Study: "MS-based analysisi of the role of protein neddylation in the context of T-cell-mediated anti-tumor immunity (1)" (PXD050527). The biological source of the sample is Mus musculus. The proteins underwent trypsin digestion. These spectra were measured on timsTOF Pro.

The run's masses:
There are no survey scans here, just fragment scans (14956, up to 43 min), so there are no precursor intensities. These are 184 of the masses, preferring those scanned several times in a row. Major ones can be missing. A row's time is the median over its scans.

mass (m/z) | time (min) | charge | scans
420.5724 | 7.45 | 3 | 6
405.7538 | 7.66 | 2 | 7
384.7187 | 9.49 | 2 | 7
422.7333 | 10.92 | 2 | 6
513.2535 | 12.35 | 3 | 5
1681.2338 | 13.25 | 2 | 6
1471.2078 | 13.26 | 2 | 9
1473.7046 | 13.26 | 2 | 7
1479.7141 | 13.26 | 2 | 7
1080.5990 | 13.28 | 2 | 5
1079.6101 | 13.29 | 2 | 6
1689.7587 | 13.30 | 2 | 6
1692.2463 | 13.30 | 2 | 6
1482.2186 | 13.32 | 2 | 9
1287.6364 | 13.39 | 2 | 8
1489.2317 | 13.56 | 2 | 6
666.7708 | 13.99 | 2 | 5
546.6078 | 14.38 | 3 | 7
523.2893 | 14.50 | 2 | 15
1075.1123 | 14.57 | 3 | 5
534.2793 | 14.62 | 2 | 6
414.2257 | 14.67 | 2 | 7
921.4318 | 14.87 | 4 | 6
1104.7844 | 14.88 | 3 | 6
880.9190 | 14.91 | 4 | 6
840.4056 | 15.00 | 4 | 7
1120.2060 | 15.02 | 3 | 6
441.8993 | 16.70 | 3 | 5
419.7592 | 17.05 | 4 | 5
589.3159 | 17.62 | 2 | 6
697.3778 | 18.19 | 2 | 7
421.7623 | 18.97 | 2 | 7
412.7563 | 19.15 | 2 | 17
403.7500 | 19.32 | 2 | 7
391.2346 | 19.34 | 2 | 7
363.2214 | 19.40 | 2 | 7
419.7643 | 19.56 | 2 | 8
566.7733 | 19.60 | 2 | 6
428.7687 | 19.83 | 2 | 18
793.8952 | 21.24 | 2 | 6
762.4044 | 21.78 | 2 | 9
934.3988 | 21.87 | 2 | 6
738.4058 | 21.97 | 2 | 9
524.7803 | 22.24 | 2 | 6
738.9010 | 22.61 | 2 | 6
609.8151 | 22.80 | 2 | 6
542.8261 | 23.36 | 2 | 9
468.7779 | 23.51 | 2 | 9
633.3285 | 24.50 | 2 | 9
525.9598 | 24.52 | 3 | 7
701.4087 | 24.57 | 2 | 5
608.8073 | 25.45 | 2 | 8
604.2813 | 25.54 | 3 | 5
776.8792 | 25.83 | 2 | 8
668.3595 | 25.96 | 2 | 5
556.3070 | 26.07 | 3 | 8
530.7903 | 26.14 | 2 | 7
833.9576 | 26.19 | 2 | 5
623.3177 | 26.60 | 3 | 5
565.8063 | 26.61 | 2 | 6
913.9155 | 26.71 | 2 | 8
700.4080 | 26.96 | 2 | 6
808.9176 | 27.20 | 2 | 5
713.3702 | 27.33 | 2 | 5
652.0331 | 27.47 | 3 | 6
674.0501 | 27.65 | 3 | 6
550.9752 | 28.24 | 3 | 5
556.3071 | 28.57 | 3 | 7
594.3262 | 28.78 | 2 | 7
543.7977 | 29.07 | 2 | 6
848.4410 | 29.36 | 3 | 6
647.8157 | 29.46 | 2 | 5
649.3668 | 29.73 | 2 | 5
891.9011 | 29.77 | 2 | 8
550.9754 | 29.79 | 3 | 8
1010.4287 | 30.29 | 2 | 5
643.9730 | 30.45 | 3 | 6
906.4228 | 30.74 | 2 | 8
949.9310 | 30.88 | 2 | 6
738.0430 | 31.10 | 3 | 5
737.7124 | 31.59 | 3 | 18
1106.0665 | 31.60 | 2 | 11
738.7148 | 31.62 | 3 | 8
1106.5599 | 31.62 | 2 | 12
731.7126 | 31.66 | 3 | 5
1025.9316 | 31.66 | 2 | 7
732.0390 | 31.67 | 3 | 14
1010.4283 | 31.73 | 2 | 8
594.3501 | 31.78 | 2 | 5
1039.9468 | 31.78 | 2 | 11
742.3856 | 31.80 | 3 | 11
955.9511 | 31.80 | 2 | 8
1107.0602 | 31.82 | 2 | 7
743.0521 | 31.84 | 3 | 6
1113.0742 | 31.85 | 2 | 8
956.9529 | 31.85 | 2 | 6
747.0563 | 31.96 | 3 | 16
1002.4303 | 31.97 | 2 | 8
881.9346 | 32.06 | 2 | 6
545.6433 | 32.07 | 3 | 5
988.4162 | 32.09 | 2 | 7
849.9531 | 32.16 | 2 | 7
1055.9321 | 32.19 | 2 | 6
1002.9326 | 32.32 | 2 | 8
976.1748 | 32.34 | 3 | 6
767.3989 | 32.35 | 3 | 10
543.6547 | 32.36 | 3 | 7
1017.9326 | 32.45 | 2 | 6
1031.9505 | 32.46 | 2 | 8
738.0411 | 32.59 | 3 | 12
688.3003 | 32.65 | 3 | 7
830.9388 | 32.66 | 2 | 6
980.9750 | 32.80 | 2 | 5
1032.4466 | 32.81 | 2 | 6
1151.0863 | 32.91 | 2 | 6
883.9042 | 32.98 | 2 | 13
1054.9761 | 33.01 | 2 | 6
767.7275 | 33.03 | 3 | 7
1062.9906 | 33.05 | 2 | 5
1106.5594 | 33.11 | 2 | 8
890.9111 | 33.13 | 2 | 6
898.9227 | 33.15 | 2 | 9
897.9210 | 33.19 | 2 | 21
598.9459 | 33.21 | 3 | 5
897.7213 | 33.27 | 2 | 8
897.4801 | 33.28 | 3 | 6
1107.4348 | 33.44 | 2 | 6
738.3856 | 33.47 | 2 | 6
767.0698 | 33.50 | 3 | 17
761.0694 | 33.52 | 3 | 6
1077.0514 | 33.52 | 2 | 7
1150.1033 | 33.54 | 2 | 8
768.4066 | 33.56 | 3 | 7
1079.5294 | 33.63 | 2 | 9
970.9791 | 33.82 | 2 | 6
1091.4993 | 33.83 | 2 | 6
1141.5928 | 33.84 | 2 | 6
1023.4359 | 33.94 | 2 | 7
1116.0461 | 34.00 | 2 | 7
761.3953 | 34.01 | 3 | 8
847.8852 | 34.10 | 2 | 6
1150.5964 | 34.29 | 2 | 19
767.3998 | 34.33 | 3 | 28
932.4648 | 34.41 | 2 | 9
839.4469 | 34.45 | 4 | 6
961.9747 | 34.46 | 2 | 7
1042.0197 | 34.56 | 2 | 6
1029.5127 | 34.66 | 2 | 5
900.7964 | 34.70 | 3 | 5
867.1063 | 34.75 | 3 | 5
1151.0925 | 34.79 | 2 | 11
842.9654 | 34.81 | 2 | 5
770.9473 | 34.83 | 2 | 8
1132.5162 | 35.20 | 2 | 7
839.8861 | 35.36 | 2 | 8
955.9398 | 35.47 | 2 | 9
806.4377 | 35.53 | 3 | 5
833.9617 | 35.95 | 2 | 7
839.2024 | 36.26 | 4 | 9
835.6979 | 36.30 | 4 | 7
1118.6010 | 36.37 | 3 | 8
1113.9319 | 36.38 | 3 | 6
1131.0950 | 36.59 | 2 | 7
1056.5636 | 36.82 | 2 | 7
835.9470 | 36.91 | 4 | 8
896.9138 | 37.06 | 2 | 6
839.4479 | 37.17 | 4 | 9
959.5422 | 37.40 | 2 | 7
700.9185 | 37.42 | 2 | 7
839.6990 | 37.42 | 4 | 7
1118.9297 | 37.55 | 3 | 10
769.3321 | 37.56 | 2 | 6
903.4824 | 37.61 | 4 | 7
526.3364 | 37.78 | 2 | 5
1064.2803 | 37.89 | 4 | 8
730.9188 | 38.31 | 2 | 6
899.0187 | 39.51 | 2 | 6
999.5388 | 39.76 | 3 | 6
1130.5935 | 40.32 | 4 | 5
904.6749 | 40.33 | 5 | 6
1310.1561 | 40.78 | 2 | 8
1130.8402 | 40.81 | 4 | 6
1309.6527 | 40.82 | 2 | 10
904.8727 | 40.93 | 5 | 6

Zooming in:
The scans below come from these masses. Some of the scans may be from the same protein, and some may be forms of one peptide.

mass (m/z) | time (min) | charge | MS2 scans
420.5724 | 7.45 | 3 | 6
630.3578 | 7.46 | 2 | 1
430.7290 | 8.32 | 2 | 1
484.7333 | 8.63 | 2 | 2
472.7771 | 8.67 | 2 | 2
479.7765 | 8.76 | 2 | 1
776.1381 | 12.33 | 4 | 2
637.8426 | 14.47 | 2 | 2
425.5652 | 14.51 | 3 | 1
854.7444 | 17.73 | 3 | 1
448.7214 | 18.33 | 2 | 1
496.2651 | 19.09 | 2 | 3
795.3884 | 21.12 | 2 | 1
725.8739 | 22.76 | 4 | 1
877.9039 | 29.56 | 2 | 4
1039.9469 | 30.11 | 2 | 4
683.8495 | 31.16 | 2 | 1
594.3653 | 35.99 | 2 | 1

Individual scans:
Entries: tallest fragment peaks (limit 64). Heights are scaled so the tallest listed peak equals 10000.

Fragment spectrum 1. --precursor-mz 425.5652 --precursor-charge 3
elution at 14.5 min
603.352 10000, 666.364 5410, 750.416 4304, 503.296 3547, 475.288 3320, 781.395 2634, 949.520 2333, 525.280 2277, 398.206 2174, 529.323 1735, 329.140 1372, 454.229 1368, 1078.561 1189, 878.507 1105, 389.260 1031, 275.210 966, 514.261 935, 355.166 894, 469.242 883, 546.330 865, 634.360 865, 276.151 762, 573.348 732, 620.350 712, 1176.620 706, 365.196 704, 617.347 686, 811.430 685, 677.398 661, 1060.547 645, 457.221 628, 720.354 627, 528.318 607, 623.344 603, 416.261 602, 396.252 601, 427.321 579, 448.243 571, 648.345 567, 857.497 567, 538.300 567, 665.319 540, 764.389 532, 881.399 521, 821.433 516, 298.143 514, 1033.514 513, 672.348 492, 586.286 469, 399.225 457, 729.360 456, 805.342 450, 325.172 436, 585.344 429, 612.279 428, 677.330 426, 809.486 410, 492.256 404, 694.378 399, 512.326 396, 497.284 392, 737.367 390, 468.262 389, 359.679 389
Candidates:
1) VPEAGAFGAAEKK (prob. 0.99)
From: TNFAIP3-interacting protein 1 (Tnip1, Q9WUU8)
Peaks accounted for:
mz,ion
275.210,y2
298.143,internal PEA
355.166,internal PEAG
454.229,b5
475.288,y4
525.280,b6
528.318,y5-18
546.330,y5
585.344,y6-18
603.352,y6
672.348,b7
729.360,b8
750.416,y7
949.520,y10
1060.547,y11-18
1078.561,y11

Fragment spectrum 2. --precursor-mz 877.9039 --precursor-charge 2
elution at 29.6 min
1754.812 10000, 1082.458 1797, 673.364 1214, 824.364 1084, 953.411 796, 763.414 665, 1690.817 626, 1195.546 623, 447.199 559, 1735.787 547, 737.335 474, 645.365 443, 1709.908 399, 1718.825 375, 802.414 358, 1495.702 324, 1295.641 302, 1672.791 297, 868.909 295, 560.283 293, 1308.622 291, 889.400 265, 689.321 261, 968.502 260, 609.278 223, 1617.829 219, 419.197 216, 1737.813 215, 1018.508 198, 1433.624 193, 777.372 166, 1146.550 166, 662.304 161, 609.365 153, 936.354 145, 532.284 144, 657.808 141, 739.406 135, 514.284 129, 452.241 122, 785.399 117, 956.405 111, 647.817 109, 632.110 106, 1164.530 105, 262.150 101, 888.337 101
Candidates:
1) M[+15.9949]LGELLEESQM[+15.9949]EASR (prob. 0.99)
From: TNFAIP3-interacting protein 1 (Tnip1, Q9WUU8)
Peaks accounted for:
mz,ion
262.150,y2
447.199,b4
532.284,a5
560.283,b5
609.278,y5
609.365,b6-64
673.364,b6
737.335,y6
802.414,b7
824.364,y7
868.909,parent-18(2+)
953.411,y8
1018.508,b9
1082.458,y9
1146.550,b10
1195.546,y10
1308.622,y11
1754.812,parent

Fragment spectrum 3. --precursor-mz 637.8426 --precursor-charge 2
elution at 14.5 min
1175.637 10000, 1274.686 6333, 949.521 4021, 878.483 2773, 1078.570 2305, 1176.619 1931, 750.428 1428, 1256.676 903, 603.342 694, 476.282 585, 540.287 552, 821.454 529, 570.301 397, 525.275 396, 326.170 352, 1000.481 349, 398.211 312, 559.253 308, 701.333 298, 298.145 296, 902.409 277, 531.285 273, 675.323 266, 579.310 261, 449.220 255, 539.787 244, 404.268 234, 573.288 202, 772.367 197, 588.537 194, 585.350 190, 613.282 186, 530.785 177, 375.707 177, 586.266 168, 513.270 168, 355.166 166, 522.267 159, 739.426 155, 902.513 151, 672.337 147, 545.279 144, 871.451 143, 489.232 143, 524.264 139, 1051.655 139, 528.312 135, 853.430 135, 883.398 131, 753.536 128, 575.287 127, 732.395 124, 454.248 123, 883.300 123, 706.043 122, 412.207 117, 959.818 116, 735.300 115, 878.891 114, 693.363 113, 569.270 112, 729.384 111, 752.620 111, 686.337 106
The same neutral mass as scan 1, at another charge and at about the same time. Recurring here: scan 1's b6, b7, y6, y7, y10 and y11.
Candidates:
1) VPEAGAFGAAEKK (prob. 0.99)
From: TNFAIP3-interacting protein 1 (Tnip1, Q9WUU8)
Peaks accounted for:
mz,ion
298.145,internal PEA
326.170,b3
355.166,internal PEAG
375.707,y7(2+)
525.275,b6
528.312,y5-18
530.785,y11-18(2+)
539.787,y11(2+)
579.310,y12-18(2+)
585.350,y6-18
603.342,y6
672.337,b7
732.395,y7-18
750.428,y7
821.454,y8
853.430,b10-18
871.451,b10
878.483,y9
949.521,y10
1000.481,b11
1078.570,y11
1175.637,y12
1274.686,parent

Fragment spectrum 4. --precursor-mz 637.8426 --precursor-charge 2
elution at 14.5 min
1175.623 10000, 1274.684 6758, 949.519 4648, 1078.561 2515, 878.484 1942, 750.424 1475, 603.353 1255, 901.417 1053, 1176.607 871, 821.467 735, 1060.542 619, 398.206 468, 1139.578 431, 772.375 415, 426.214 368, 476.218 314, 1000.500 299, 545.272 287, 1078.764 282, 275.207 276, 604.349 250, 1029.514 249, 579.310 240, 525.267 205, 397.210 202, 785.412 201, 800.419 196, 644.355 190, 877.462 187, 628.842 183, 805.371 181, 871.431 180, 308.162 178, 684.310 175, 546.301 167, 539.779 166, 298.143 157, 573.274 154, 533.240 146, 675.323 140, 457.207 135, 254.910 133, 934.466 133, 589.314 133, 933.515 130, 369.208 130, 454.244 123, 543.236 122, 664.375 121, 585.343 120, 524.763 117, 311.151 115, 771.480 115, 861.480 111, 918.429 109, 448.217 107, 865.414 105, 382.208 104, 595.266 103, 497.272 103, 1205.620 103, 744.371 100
The same precursor as scan 3 and at about the same time. Shared peaks include that scan's y6, y7, y8, y9, y10, y11, y11(2+) and y12.
Candidates:
1) VPEAGAFGAAEKK (prob. 0.99)
From: TNFAIP3-interacting protein 1 (Tnip1, Q9WUU8)
Peaks accounted for:
mz,ion
275.207,y2
298.143,internal PEA
308.162,b3-18
397.210,b4
525.267,b6
539.779,y11(2+)
573.274,internal PEAGAF
579.310,y12-18(2+)
585.343,y6-18
603.353,y6
628.842,parent-18(2+)
750.424,y7
821.467,y8
871.431,b10
878.484,y9
949.519,y10
1000.500,b11
1060.542,y11-18
1078.561,y11
1175.623,y12
1274.684,parent

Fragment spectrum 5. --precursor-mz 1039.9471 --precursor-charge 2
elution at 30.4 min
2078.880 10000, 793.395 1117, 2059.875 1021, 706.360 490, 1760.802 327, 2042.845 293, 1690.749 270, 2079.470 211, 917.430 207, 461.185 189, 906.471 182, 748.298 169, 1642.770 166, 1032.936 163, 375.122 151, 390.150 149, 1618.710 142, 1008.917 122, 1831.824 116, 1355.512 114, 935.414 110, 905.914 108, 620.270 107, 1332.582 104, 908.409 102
Candidates: unassigned

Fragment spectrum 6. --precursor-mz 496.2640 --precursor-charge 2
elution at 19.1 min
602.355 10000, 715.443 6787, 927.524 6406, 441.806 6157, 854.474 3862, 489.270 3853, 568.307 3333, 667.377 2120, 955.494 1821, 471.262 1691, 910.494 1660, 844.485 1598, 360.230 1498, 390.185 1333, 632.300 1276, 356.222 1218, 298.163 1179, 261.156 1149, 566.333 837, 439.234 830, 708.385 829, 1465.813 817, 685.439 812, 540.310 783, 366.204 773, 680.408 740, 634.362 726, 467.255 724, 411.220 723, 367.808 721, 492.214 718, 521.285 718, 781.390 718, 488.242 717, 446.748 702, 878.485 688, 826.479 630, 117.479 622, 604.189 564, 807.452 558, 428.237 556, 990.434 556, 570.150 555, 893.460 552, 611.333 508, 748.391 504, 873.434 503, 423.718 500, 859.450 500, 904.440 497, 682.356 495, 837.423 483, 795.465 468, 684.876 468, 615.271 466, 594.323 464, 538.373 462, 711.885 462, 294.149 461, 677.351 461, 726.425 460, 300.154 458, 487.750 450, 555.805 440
Candidates:
1) M[+15.9949]ELLEVNK (prob. 0.99)
From: TNFAIP3-interacting protein 1 (Tnip1, Q9WUU8)
Peaks accounted for:
mz,ion
261.156,y2
356.222,internal ELL
360.230,y3
471.262,y4-18
487.750,parent-17(2+)
489.270,y4
602.355,y5
632.300,b5
715.443,y6
826.479,y7-18
844.485,y7

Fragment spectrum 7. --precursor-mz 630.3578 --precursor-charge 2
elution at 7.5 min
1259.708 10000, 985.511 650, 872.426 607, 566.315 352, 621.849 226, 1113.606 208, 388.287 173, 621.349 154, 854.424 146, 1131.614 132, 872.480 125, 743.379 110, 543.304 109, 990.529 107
Candidates:
1) LREENTELKK (prob. 0.99)
From: TNFAIP3-interacting protein 1 (Tnip1, Q9WUU8)
Peaks accounted for:
mz,ion
621.349,parent-18(2+)
621.849,parent-17(2+)
743.379,b6
872.426,b7
985.511,b8
990.529,y8
1113.606,b9
1259.708,parent

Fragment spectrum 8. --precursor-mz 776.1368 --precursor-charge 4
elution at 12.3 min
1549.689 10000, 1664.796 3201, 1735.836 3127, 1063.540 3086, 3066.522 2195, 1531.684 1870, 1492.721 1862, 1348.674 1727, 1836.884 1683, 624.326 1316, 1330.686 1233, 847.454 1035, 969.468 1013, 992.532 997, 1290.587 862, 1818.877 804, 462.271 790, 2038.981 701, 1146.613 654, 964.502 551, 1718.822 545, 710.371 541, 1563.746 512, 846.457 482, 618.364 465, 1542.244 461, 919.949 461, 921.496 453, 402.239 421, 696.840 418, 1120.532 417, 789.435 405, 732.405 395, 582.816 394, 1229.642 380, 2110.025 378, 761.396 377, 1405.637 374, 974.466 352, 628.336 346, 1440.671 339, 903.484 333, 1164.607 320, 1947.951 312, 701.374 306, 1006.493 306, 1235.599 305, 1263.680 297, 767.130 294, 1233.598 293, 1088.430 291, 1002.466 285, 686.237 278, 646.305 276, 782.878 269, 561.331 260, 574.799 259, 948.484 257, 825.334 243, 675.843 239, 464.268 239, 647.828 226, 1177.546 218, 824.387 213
Candidates:
1) VQVHPATSTAATTTATATTGNSM[+15.9949]EKPEPASK (prob. 0.99)
From: TNFAIP3-interacting protein 1 (Tnip1, Q9WUU8)
Peaks accounted for:
mz,ion
402.239,y4
464.268,b4
582.816,b12(2+)
624.326,b13-18(2+)
628.336,y6
710.371,b15-18(2+)
761.396,b16-17(2+)
824.387,y16-17(2+)
903.484,b9-18
921.496,b9
969.468,y19(2+)
992.532,b10
1146.613,b12-18
1164.607,b12
1233.598,y11
1235.599,y25(2+)
1492.721,y14
1563.746,y15
1664.796,y16
1718.822,y17-17
1735.836,y17
1818.877,y18-18
1836.884,y18
2038.981,y20
2110.025,y21

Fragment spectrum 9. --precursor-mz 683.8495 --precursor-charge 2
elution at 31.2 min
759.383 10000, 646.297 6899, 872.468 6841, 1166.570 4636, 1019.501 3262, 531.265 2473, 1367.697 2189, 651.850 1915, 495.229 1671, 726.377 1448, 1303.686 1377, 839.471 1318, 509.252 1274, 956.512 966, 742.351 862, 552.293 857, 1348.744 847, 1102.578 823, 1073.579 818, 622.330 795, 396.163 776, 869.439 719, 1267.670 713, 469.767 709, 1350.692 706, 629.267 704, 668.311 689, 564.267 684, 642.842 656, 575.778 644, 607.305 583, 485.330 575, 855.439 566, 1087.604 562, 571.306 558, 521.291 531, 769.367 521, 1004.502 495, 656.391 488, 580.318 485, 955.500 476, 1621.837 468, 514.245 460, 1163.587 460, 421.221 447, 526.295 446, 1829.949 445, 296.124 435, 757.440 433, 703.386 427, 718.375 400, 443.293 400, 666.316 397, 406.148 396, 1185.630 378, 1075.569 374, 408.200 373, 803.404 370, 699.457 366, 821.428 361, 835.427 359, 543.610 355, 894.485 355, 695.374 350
Candidates:
1) VTFM[+15.9949]LLDQNNR (prob. 0.99)
From: TNF receptor-associated factor 1 (Traf1, P39428)
Peaks accounted for:
mz,ion
396.163,internal TFM[+15.9949]
408.200,internal FM[+15.9949]L
495.229,b4
514.245,y4-17
531.265,y4
629.267,y5-17
646.297,y5
651.850,parent-64(2+)
703.386,b6-18
742.351,y6-17
759.383,y6
855.439,y7-17
872.468,y7
955.500,y8-64
1019.501,y8
1102.578,y9-64
1166.570,y9

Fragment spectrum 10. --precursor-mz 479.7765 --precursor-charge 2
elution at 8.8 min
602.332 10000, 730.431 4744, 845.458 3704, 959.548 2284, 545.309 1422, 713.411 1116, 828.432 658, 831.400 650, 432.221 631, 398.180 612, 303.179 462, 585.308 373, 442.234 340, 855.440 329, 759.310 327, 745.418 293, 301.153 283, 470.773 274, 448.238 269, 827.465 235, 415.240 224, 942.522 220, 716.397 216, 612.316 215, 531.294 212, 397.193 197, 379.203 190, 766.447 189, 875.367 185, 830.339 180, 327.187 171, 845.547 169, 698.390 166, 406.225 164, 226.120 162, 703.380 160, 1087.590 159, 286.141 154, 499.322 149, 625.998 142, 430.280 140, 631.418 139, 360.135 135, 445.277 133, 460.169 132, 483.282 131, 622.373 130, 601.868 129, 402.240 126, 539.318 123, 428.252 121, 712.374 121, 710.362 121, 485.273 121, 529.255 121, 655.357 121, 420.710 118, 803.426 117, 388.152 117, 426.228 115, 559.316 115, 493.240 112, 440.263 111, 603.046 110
Candidates:
1) LDKGLEQR (prob. 0.99)
From: TNFAIP3-interacting protein 1 (Tnip1, Q9WUU8)
Peaks accounted for:
mz,ion
301.153,internal DKG
303.179,y2
428.252,internal KGLE
432.221,y3
470.773,parent-18(2+)
545.309,y4
585.308,y5-17
602.332,y5
713.411,y6-17
730.431,y6
828.432,y7-17
845.458,y7

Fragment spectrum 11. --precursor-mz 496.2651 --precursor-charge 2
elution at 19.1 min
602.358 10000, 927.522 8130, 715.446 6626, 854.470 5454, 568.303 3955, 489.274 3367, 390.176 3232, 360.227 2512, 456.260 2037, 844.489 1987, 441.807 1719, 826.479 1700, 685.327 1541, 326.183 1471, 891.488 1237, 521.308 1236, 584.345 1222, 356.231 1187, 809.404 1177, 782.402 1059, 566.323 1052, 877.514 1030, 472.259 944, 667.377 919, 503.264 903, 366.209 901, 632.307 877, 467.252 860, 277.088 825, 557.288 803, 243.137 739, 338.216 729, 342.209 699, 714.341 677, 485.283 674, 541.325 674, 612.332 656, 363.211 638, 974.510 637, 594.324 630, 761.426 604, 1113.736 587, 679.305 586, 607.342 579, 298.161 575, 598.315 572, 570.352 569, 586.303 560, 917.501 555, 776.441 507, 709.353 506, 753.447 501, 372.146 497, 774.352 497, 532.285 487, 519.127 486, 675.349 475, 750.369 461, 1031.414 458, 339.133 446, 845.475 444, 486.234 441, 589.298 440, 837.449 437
Same precursor as scan 6 and at about the same time. Recurring here: scan 6's b5, y3, y4, y5, y6 and y7.
Candidates:
1) M[+15.9949]ELLEVNK (prob. 0.99)
From: TNFAIP3-interacting protein 1 (Tnip1, Q9WUU8)
Peaks accounted for:
mz,ion
277.088,b2
342.209,internal LEV
360.227,y3
390.176,b3
489.274,y4
503.264,b4
568.303,b5-64
584.345,y5-18
602.358,y5
632.307,b5
667.377,b6-64
715.446,y6
826.479,y7-18
844.489,y7

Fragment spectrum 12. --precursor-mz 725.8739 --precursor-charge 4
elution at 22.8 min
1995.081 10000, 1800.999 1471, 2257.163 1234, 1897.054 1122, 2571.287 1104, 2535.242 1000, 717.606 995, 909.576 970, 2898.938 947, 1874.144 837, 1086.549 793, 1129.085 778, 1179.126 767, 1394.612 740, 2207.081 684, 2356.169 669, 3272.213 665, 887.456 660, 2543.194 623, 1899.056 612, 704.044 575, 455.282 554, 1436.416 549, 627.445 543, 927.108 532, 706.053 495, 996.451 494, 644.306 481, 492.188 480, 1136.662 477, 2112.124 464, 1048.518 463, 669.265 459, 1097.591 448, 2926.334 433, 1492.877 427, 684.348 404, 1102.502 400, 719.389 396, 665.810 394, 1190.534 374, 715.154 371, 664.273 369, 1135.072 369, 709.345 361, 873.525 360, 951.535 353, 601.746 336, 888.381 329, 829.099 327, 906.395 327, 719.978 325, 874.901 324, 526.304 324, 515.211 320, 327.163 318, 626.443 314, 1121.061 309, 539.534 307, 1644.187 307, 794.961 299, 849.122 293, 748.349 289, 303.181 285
Candidates:
1) NQSSQVM[+15.9949]DPPPDRPAEPEPADLRLPK (prob. 0.90)
From: a variant or close relative of TNFAIP3-interacting protein 1 (Tnip1, Q9WUU8)
Peaks accounted for:
mz,ion
455.282,y8(2+)
626.443,y5
644.306,b6
704.044,y19(3+)
794.961,y14(2+)
874.901,b16-17(2+)
909.576,y8
996.451,b18(2+)
1129.085,y20(2+)
1800.999,y16
1995.081,y18
2257.163,y20
2356.169,y21
2571.287,y23

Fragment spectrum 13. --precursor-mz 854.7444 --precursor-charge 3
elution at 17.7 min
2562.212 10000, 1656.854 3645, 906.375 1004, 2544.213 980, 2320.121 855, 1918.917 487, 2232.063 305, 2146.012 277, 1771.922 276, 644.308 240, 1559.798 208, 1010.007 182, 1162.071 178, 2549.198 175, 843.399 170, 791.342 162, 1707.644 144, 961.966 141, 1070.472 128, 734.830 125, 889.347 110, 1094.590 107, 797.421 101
Relative to scan 12, this peptide measures about 338.26 Da lighter. Recurring here: that scan's b6. Shifted by that mass: scan 12's y18 to 1656.854 (y15 here), y20 to 1918.917 (y17 here).
Candidates:
1) NQSSQVM[+15.9949]DPPPDRPAEPEPADLR (prob. 0.90)
From: a variant or close relative of TNFAIP3-interacting protein 1 (Tnip1, Q9WUU8)
Peaks accounted for:
mz,ion
644.308,b6
734.830,b13(2+)
791.342,b7
797.421,y7
889.347,b8-17
906.375,b8
1559.798,y14
1656.854,y15
1918.917,y17
2146.012,y19
2320.121,y21
2562.212,parent

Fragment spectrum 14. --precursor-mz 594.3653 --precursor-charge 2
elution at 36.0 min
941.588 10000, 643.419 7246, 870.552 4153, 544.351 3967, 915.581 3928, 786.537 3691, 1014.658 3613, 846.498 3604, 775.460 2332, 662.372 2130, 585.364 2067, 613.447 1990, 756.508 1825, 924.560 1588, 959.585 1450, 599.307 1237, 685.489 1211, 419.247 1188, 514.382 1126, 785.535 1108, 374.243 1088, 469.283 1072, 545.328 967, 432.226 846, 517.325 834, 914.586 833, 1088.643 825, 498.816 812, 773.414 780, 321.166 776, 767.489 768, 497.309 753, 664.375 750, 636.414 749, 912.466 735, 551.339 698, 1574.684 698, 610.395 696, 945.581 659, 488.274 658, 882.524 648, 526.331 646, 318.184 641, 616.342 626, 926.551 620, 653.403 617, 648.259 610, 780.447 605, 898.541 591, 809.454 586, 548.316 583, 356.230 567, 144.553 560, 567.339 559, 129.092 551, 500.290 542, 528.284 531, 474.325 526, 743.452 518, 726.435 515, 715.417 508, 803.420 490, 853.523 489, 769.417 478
Candidates:
1) VFANIVAVLNK (prob. 0.99)
From: TNF receptor-associated factor 1 (Traf1, P39428)
Peaks accounted for:
mz,ion
318.184,b3
356.230,y3-18
374.243,y3
432.226,b4
528.284,b5-17
544.351,y5
585.364,parent-18(2+)
643.419,y6
715.417,b7
756.508,y7
853.523,y8-17
870.552,y8
924.560,y9-17
941.588,y9
1088.643,y10

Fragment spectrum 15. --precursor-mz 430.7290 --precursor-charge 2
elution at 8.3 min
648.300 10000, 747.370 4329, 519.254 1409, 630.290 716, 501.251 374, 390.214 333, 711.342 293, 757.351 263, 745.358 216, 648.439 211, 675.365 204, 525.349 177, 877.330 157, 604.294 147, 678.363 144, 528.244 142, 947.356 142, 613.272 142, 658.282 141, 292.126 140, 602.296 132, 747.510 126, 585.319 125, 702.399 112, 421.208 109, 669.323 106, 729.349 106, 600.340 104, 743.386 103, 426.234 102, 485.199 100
Candidates:
1) LVEENTR (prob. 0.98)
From: TNFAIP3-interacting protein 1 (Tnip1, Q9WUU8)
Peaks accounted for:
mz,ion
390.214,y3
501.251,y4-18
519.254,y4
630.290,y5-18
648.300,y5
729.349,y6-18
747.370,y6

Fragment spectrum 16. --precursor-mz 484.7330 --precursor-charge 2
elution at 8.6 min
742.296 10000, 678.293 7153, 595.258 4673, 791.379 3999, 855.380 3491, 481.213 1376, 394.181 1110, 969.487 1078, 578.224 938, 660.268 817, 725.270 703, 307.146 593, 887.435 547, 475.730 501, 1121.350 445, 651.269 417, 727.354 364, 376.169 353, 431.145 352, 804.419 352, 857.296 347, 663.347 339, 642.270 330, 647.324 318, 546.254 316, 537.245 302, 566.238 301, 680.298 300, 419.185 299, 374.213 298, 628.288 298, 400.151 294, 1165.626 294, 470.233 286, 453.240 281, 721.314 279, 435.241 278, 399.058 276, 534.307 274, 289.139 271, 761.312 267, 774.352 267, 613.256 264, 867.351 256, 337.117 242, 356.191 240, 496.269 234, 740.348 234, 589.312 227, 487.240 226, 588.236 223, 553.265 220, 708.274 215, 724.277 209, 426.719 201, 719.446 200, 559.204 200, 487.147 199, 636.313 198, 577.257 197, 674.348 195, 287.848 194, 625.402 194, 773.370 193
Candidates:
1) LLM[+15.9949]NSSC[+57.0215]K (prob. 0.99)
From: TNFAIP3-interacting protein 1 (Tnip1, Q9WUU8)
Peaks accounted for:
mz,ion
289.139,y2-18
307.146,y2
374.213,b3
376.169,y3-18
394.181,y3
419.185,y7-18(2+)
475.730,parent-18(2+)
481.213,y4
578.224,y5-17
595.258,y5
678.293,y6-64
724.277,y6-18
725.270,y6-17
742.296,y6
791.379,y7-64
855.380,y7

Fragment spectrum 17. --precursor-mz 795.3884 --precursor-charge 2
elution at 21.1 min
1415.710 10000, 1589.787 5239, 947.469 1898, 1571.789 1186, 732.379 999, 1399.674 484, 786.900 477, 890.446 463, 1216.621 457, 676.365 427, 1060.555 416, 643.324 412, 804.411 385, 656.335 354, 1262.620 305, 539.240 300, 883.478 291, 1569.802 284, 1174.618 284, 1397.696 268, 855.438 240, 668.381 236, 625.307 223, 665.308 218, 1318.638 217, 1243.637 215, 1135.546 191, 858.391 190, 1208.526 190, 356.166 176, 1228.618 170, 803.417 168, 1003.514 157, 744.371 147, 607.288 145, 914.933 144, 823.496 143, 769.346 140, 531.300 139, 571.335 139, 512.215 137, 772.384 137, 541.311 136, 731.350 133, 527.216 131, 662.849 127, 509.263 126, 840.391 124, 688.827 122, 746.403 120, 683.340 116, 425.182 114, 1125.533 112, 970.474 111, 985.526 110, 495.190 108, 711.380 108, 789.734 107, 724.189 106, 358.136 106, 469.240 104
Candidates:
1) SSPGSNLGSAPM[+15.9949]ALER (prob. 0.90)
From: TNF receptor-associated factor 1 (Traf1, P39428)
Peaks accounted for:
mz,ion
512.215,b6-18
625.307,b7-18
668.381,y6-64
732.379,y6
769.346,b9-18
803.417,y7
840.391,b10-18
858.391,b10
890.446,y8
947.469,y9
1060.555,y10
1243.637,y12-18
1318.638,y13
1397.696,y14-18
1415.710,y14

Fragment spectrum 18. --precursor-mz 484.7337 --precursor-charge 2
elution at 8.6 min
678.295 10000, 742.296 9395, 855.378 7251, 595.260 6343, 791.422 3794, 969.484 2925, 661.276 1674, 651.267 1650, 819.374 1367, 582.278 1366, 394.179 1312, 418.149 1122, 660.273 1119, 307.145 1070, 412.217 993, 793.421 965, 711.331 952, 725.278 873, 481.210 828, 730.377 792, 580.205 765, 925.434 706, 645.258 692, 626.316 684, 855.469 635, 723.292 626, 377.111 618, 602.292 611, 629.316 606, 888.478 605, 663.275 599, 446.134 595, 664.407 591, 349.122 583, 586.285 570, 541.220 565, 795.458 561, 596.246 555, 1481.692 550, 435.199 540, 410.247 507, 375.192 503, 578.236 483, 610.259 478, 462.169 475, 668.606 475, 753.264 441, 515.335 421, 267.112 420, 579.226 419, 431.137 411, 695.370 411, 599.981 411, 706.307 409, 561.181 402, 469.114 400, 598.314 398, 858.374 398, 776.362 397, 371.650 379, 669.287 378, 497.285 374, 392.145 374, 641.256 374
The same precursor as scan 16 and at about the same time. Shared peaks include that scan's y2, y3, y4, y5, y6 and y7.
Candidates:
1) LLM[+15.9949]NSSC[+57.0215]K (prob. 0.99)
From: TNFAIP3-interacting protein 1 (Tnip1, Q9WUU8)
Peaks accounted for:
mz,ion
307.145,y2
349.122,internal M[+15.9949]NS
371.650,y6(2+)
394.179,y3
481.210,y4
578.236,y5-17
595.260,y5
678.295,y6-64
725.278,y6-17
742.296,y6
855.378,y7

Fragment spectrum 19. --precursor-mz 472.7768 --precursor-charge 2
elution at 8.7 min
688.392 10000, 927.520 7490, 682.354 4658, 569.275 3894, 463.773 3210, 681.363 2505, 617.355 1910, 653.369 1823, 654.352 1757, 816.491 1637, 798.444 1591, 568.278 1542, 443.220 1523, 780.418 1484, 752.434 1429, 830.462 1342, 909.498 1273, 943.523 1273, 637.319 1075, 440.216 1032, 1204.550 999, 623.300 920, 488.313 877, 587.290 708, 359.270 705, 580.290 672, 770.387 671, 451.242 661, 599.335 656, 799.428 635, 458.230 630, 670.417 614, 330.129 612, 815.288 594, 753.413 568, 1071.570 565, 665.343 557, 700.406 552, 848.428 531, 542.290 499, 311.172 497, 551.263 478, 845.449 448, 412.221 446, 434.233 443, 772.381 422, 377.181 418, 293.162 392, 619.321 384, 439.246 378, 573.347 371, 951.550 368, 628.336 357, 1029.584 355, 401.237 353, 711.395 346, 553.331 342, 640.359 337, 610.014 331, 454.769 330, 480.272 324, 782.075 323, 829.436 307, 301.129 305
Candidates:
1) QKAEELVK (prob. 0.99)
From: TNFAIP3-interacting protein 1 (Tnip1, Q9WUU8)
Peaks accounted for:
mz,ion
311.172,b3-17
359.270,y3
440.216,b4-17
443.220,internal AEEL
458.230,internal KAEE
463.773,parent-18(2+)
488.313,y4
568.278,b5-18
617.355,y5
681.363,b6-18
682.354,b6-17
688.392,y6
798.444,b7
816.491,y7

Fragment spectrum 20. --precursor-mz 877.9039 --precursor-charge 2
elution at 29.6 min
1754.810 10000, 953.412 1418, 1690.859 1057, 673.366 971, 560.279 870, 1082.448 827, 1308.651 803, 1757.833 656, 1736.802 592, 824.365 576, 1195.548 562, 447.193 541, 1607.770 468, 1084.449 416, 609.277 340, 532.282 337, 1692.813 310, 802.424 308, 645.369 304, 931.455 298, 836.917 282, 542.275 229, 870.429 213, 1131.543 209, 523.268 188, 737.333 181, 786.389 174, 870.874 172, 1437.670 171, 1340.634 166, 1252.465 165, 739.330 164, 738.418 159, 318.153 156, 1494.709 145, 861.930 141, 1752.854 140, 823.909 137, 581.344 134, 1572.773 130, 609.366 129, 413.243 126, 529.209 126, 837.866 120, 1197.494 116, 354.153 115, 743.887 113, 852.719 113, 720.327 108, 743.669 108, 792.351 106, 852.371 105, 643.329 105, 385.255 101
The same precursor as scan 2 and at about the same time. Recurring here: that scan's b6, b7, y5, y6, y7, y8, y9 and y10.
Candidates:
1) M[+15.9949]LGELLEESQM[+15.9949]EASR (prob. 0.99)
From: TNFAIP3-interacting protein 1 (Tnip1, Q9WUU8)
Peaks accounted for:
mz,ion
318.153,b3
413.243,internal LGEL
447.193,b4
532.282,a5
542.275,b5-18
560.279,b5
609.277,y5
609.366,b6-64
645.369,a6
673.366,b6
737.333,y6
739.330,y13-17(2+)
802.424,b7
824.365,y7
931.455,b8
953.412,y8
1082.448,y9
1131.543,y10-64
1195.548,y10
1437.670,y12
1494.709,y13
1607.770,y14
1754.810,parent

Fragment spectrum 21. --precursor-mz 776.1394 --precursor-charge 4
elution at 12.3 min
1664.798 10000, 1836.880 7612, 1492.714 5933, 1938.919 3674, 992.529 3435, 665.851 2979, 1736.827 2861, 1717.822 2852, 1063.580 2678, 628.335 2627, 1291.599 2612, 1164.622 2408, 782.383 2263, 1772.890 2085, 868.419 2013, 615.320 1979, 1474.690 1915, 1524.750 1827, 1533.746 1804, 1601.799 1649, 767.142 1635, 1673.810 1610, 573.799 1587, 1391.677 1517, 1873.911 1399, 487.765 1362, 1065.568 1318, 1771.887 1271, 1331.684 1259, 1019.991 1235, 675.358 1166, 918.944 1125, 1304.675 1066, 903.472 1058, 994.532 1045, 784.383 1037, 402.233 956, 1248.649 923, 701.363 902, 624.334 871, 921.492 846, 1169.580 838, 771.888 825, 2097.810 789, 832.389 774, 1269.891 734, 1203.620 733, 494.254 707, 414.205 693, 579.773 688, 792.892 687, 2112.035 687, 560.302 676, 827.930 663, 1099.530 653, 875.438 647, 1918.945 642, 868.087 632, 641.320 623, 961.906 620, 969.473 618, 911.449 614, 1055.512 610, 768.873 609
The same precursor as scan 8 and at about the same time. Recurring here: scan 8's b10, b12, y4, y6, y14, y16, y18 and y19(2+).
Candidates:
1) VQVHPATSTAATTTATATTGNSM[+15.9949]EKPEPASK (prob. 0.90)
From: TNFAIP3-interacting protein 1 (Tnip1, Q9WUU8)
Peaks accounted for:
mz,ion
402.233,y4
487.765,b10-18(2+)
573.799,b12-18(2+)
615.320,b6-17
624.334,b13-18(2+)
628.335,y6
771.888,parent-17(4+)
782.383,y15(2+)
868.419,y17(2+)
903.472,b9-18
918.944,y18(2+)
921.492,b9
969.473,y19(2+)
992.529,b10
1019.991,y20(2+)
1055.512,y21(2+)
1063.580,b11
1164.622,b12
1248.649,b13-17
1391.677,y13
1474.690,y14-18
1492.714,y14
1664.798,y16
1717.822,y17-18
1772.890,y18-64
1836.880,y18

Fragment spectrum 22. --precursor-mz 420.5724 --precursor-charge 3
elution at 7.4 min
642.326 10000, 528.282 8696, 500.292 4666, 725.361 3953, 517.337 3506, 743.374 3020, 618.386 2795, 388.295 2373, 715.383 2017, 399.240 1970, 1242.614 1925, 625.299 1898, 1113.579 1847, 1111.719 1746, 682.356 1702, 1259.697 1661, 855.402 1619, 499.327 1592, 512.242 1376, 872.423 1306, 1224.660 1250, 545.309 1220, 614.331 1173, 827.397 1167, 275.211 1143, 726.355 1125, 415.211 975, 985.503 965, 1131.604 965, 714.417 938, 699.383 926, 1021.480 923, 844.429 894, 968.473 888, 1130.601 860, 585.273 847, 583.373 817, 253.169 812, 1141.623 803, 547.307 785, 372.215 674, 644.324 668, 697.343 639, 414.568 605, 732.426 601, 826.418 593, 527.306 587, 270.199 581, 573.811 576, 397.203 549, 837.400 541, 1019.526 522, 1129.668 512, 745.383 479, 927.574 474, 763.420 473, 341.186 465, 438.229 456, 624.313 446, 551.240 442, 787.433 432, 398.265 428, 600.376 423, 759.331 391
Same neutral mass as scan 7, in a different charge state and at about the same time. The peaks in common include that scan's b6, b7 and b8.
Candidates:
1) LREENTELKK (prob. 0.99)
From: TNFAIP3-interacting protein 1 (Tnip1, Q9WUU8)
Peaks accounted for:
mz,ion
253.169,b2-17
270.199,b2
275.211,y2
388.295,y3
399.240,b3
414.568,parent-18(3+)
499.327,y4-18
517.337,y4
528.282,b4
573.811,y9(2+)
600.376,y5-18
614.331,a5
618.386,y5
624.313,b5-18
625.299,b5-17
642.326,b5
714.417,y6-18
715.383,a6
725.361,b6-18
726.355,b6-17
732.426,y6
743.374,b6
855.402,b7-17
872.423,b7
968.473,b8-17
985.503,b8
1113.579,b9

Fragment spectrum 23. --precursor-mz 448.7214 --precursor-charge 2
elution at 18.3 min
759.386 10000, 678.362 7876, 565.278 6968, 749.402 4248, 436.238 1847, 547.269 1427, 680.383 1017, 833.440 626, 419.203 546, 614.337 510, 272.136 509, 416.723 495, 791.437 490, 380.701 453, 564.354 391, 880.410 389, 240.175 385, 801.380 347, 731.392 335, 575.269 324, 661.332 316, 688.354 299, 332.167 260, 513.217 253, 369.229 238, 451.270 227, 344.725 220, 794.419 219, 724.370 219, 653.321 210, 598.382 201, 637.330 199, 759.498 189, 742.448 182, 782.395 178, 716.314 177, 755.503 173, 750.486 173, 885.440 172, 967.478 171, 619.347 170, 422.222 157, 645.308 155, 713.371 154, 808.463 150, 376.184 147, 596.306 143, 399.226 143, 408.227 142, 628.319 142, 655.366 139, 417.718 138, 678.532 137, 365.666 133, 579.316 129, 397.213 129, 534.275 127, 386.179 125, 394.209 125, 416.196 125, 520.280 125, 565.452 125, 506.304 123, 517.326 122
Candidates:
1) M[+15.9949]ALEFNR (prob. 0.99)
From: TNFAIP3-interacting protein 1 (Tnip1, Q9WUU8)
Peaks accounted for:
mz,ion
272.136,y2-17
332.167,b3
397.213,b4-64
416.723,parent-64(2+)
419.203,y3-17
436.238,y3
547.269,y4-18
565.278,y4
661.332,y5-17
678.362,y5
731.392,y6-18
749.402,y6

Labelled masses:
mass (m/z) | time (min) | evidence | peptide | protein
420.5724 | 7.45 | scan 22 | LREENTELKK | Tnip1
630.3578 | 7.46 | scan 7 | LREENTELKK | Tnip1
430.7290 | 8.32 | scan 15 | LVEENTR | Tnip1
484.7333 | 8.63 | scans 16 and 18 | LLM[+15.9949]NSSC[+57.0215]K | Tnip1
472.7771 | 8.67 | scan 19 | QKAEELVK | Tnip1
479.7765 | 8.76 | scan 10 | LDKGLEQR | Tnip1
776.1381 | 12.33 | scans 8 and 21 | VQVHPATSTAATTTATATTGNSM[+15.9949]EKPEPASK | Tnip1
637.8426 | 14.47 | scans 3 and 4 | VPEAGAFGAAEKK | Tnip1
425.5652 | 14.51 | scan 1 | VPEAGAFGAAEKK | Tnip1
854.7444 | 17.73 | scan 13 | NQSSQVM[+15.9949]DPPPDRPAEPEPADLR | a variant or close relative of Tnip1
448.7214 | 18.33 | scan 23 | M[+15.9949]ALEFNR | Tnip1
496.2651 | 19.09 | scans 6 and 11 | M[+15.9949]ELLEVNK | Tnip1
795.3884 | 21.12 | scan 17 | SSPGSNLGSAPM[+15.9949]ALER | Traf1
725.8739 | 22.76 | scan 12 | NQSSQVM[+15.9949]DPPPDRPAEPEPADLRLPK | a variant or close relative of Tnip1
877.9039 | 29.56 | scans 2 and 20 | M[+15.9949]LGELLEESQM[+15.9949]EASR | Tnip1
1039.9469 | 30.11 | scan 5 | no label | -
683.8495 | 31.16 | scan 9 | VTFM[+15.9949]LLDQNNR | Traf1
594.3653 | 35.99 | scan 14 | VFANIVAVLNK | Traf1

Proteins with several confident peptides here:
- Scans 1, 2, 3, 4, 6, 7, 8, 10, 11, 12, 13, 15, 16, 18, 19, 20, 21, 22 and 23: 12 peptides of TNFAIP3-interacting protein 1 (Tnip1, Q9WUU8) or of its close relatives.
- Scans 9, 14 and 17: 3 peptides of TNF receptor-associated factor 1 (Traf1, P39428). These scans cover residues 121-136, 189-199 and 338-348 of its 409 residues.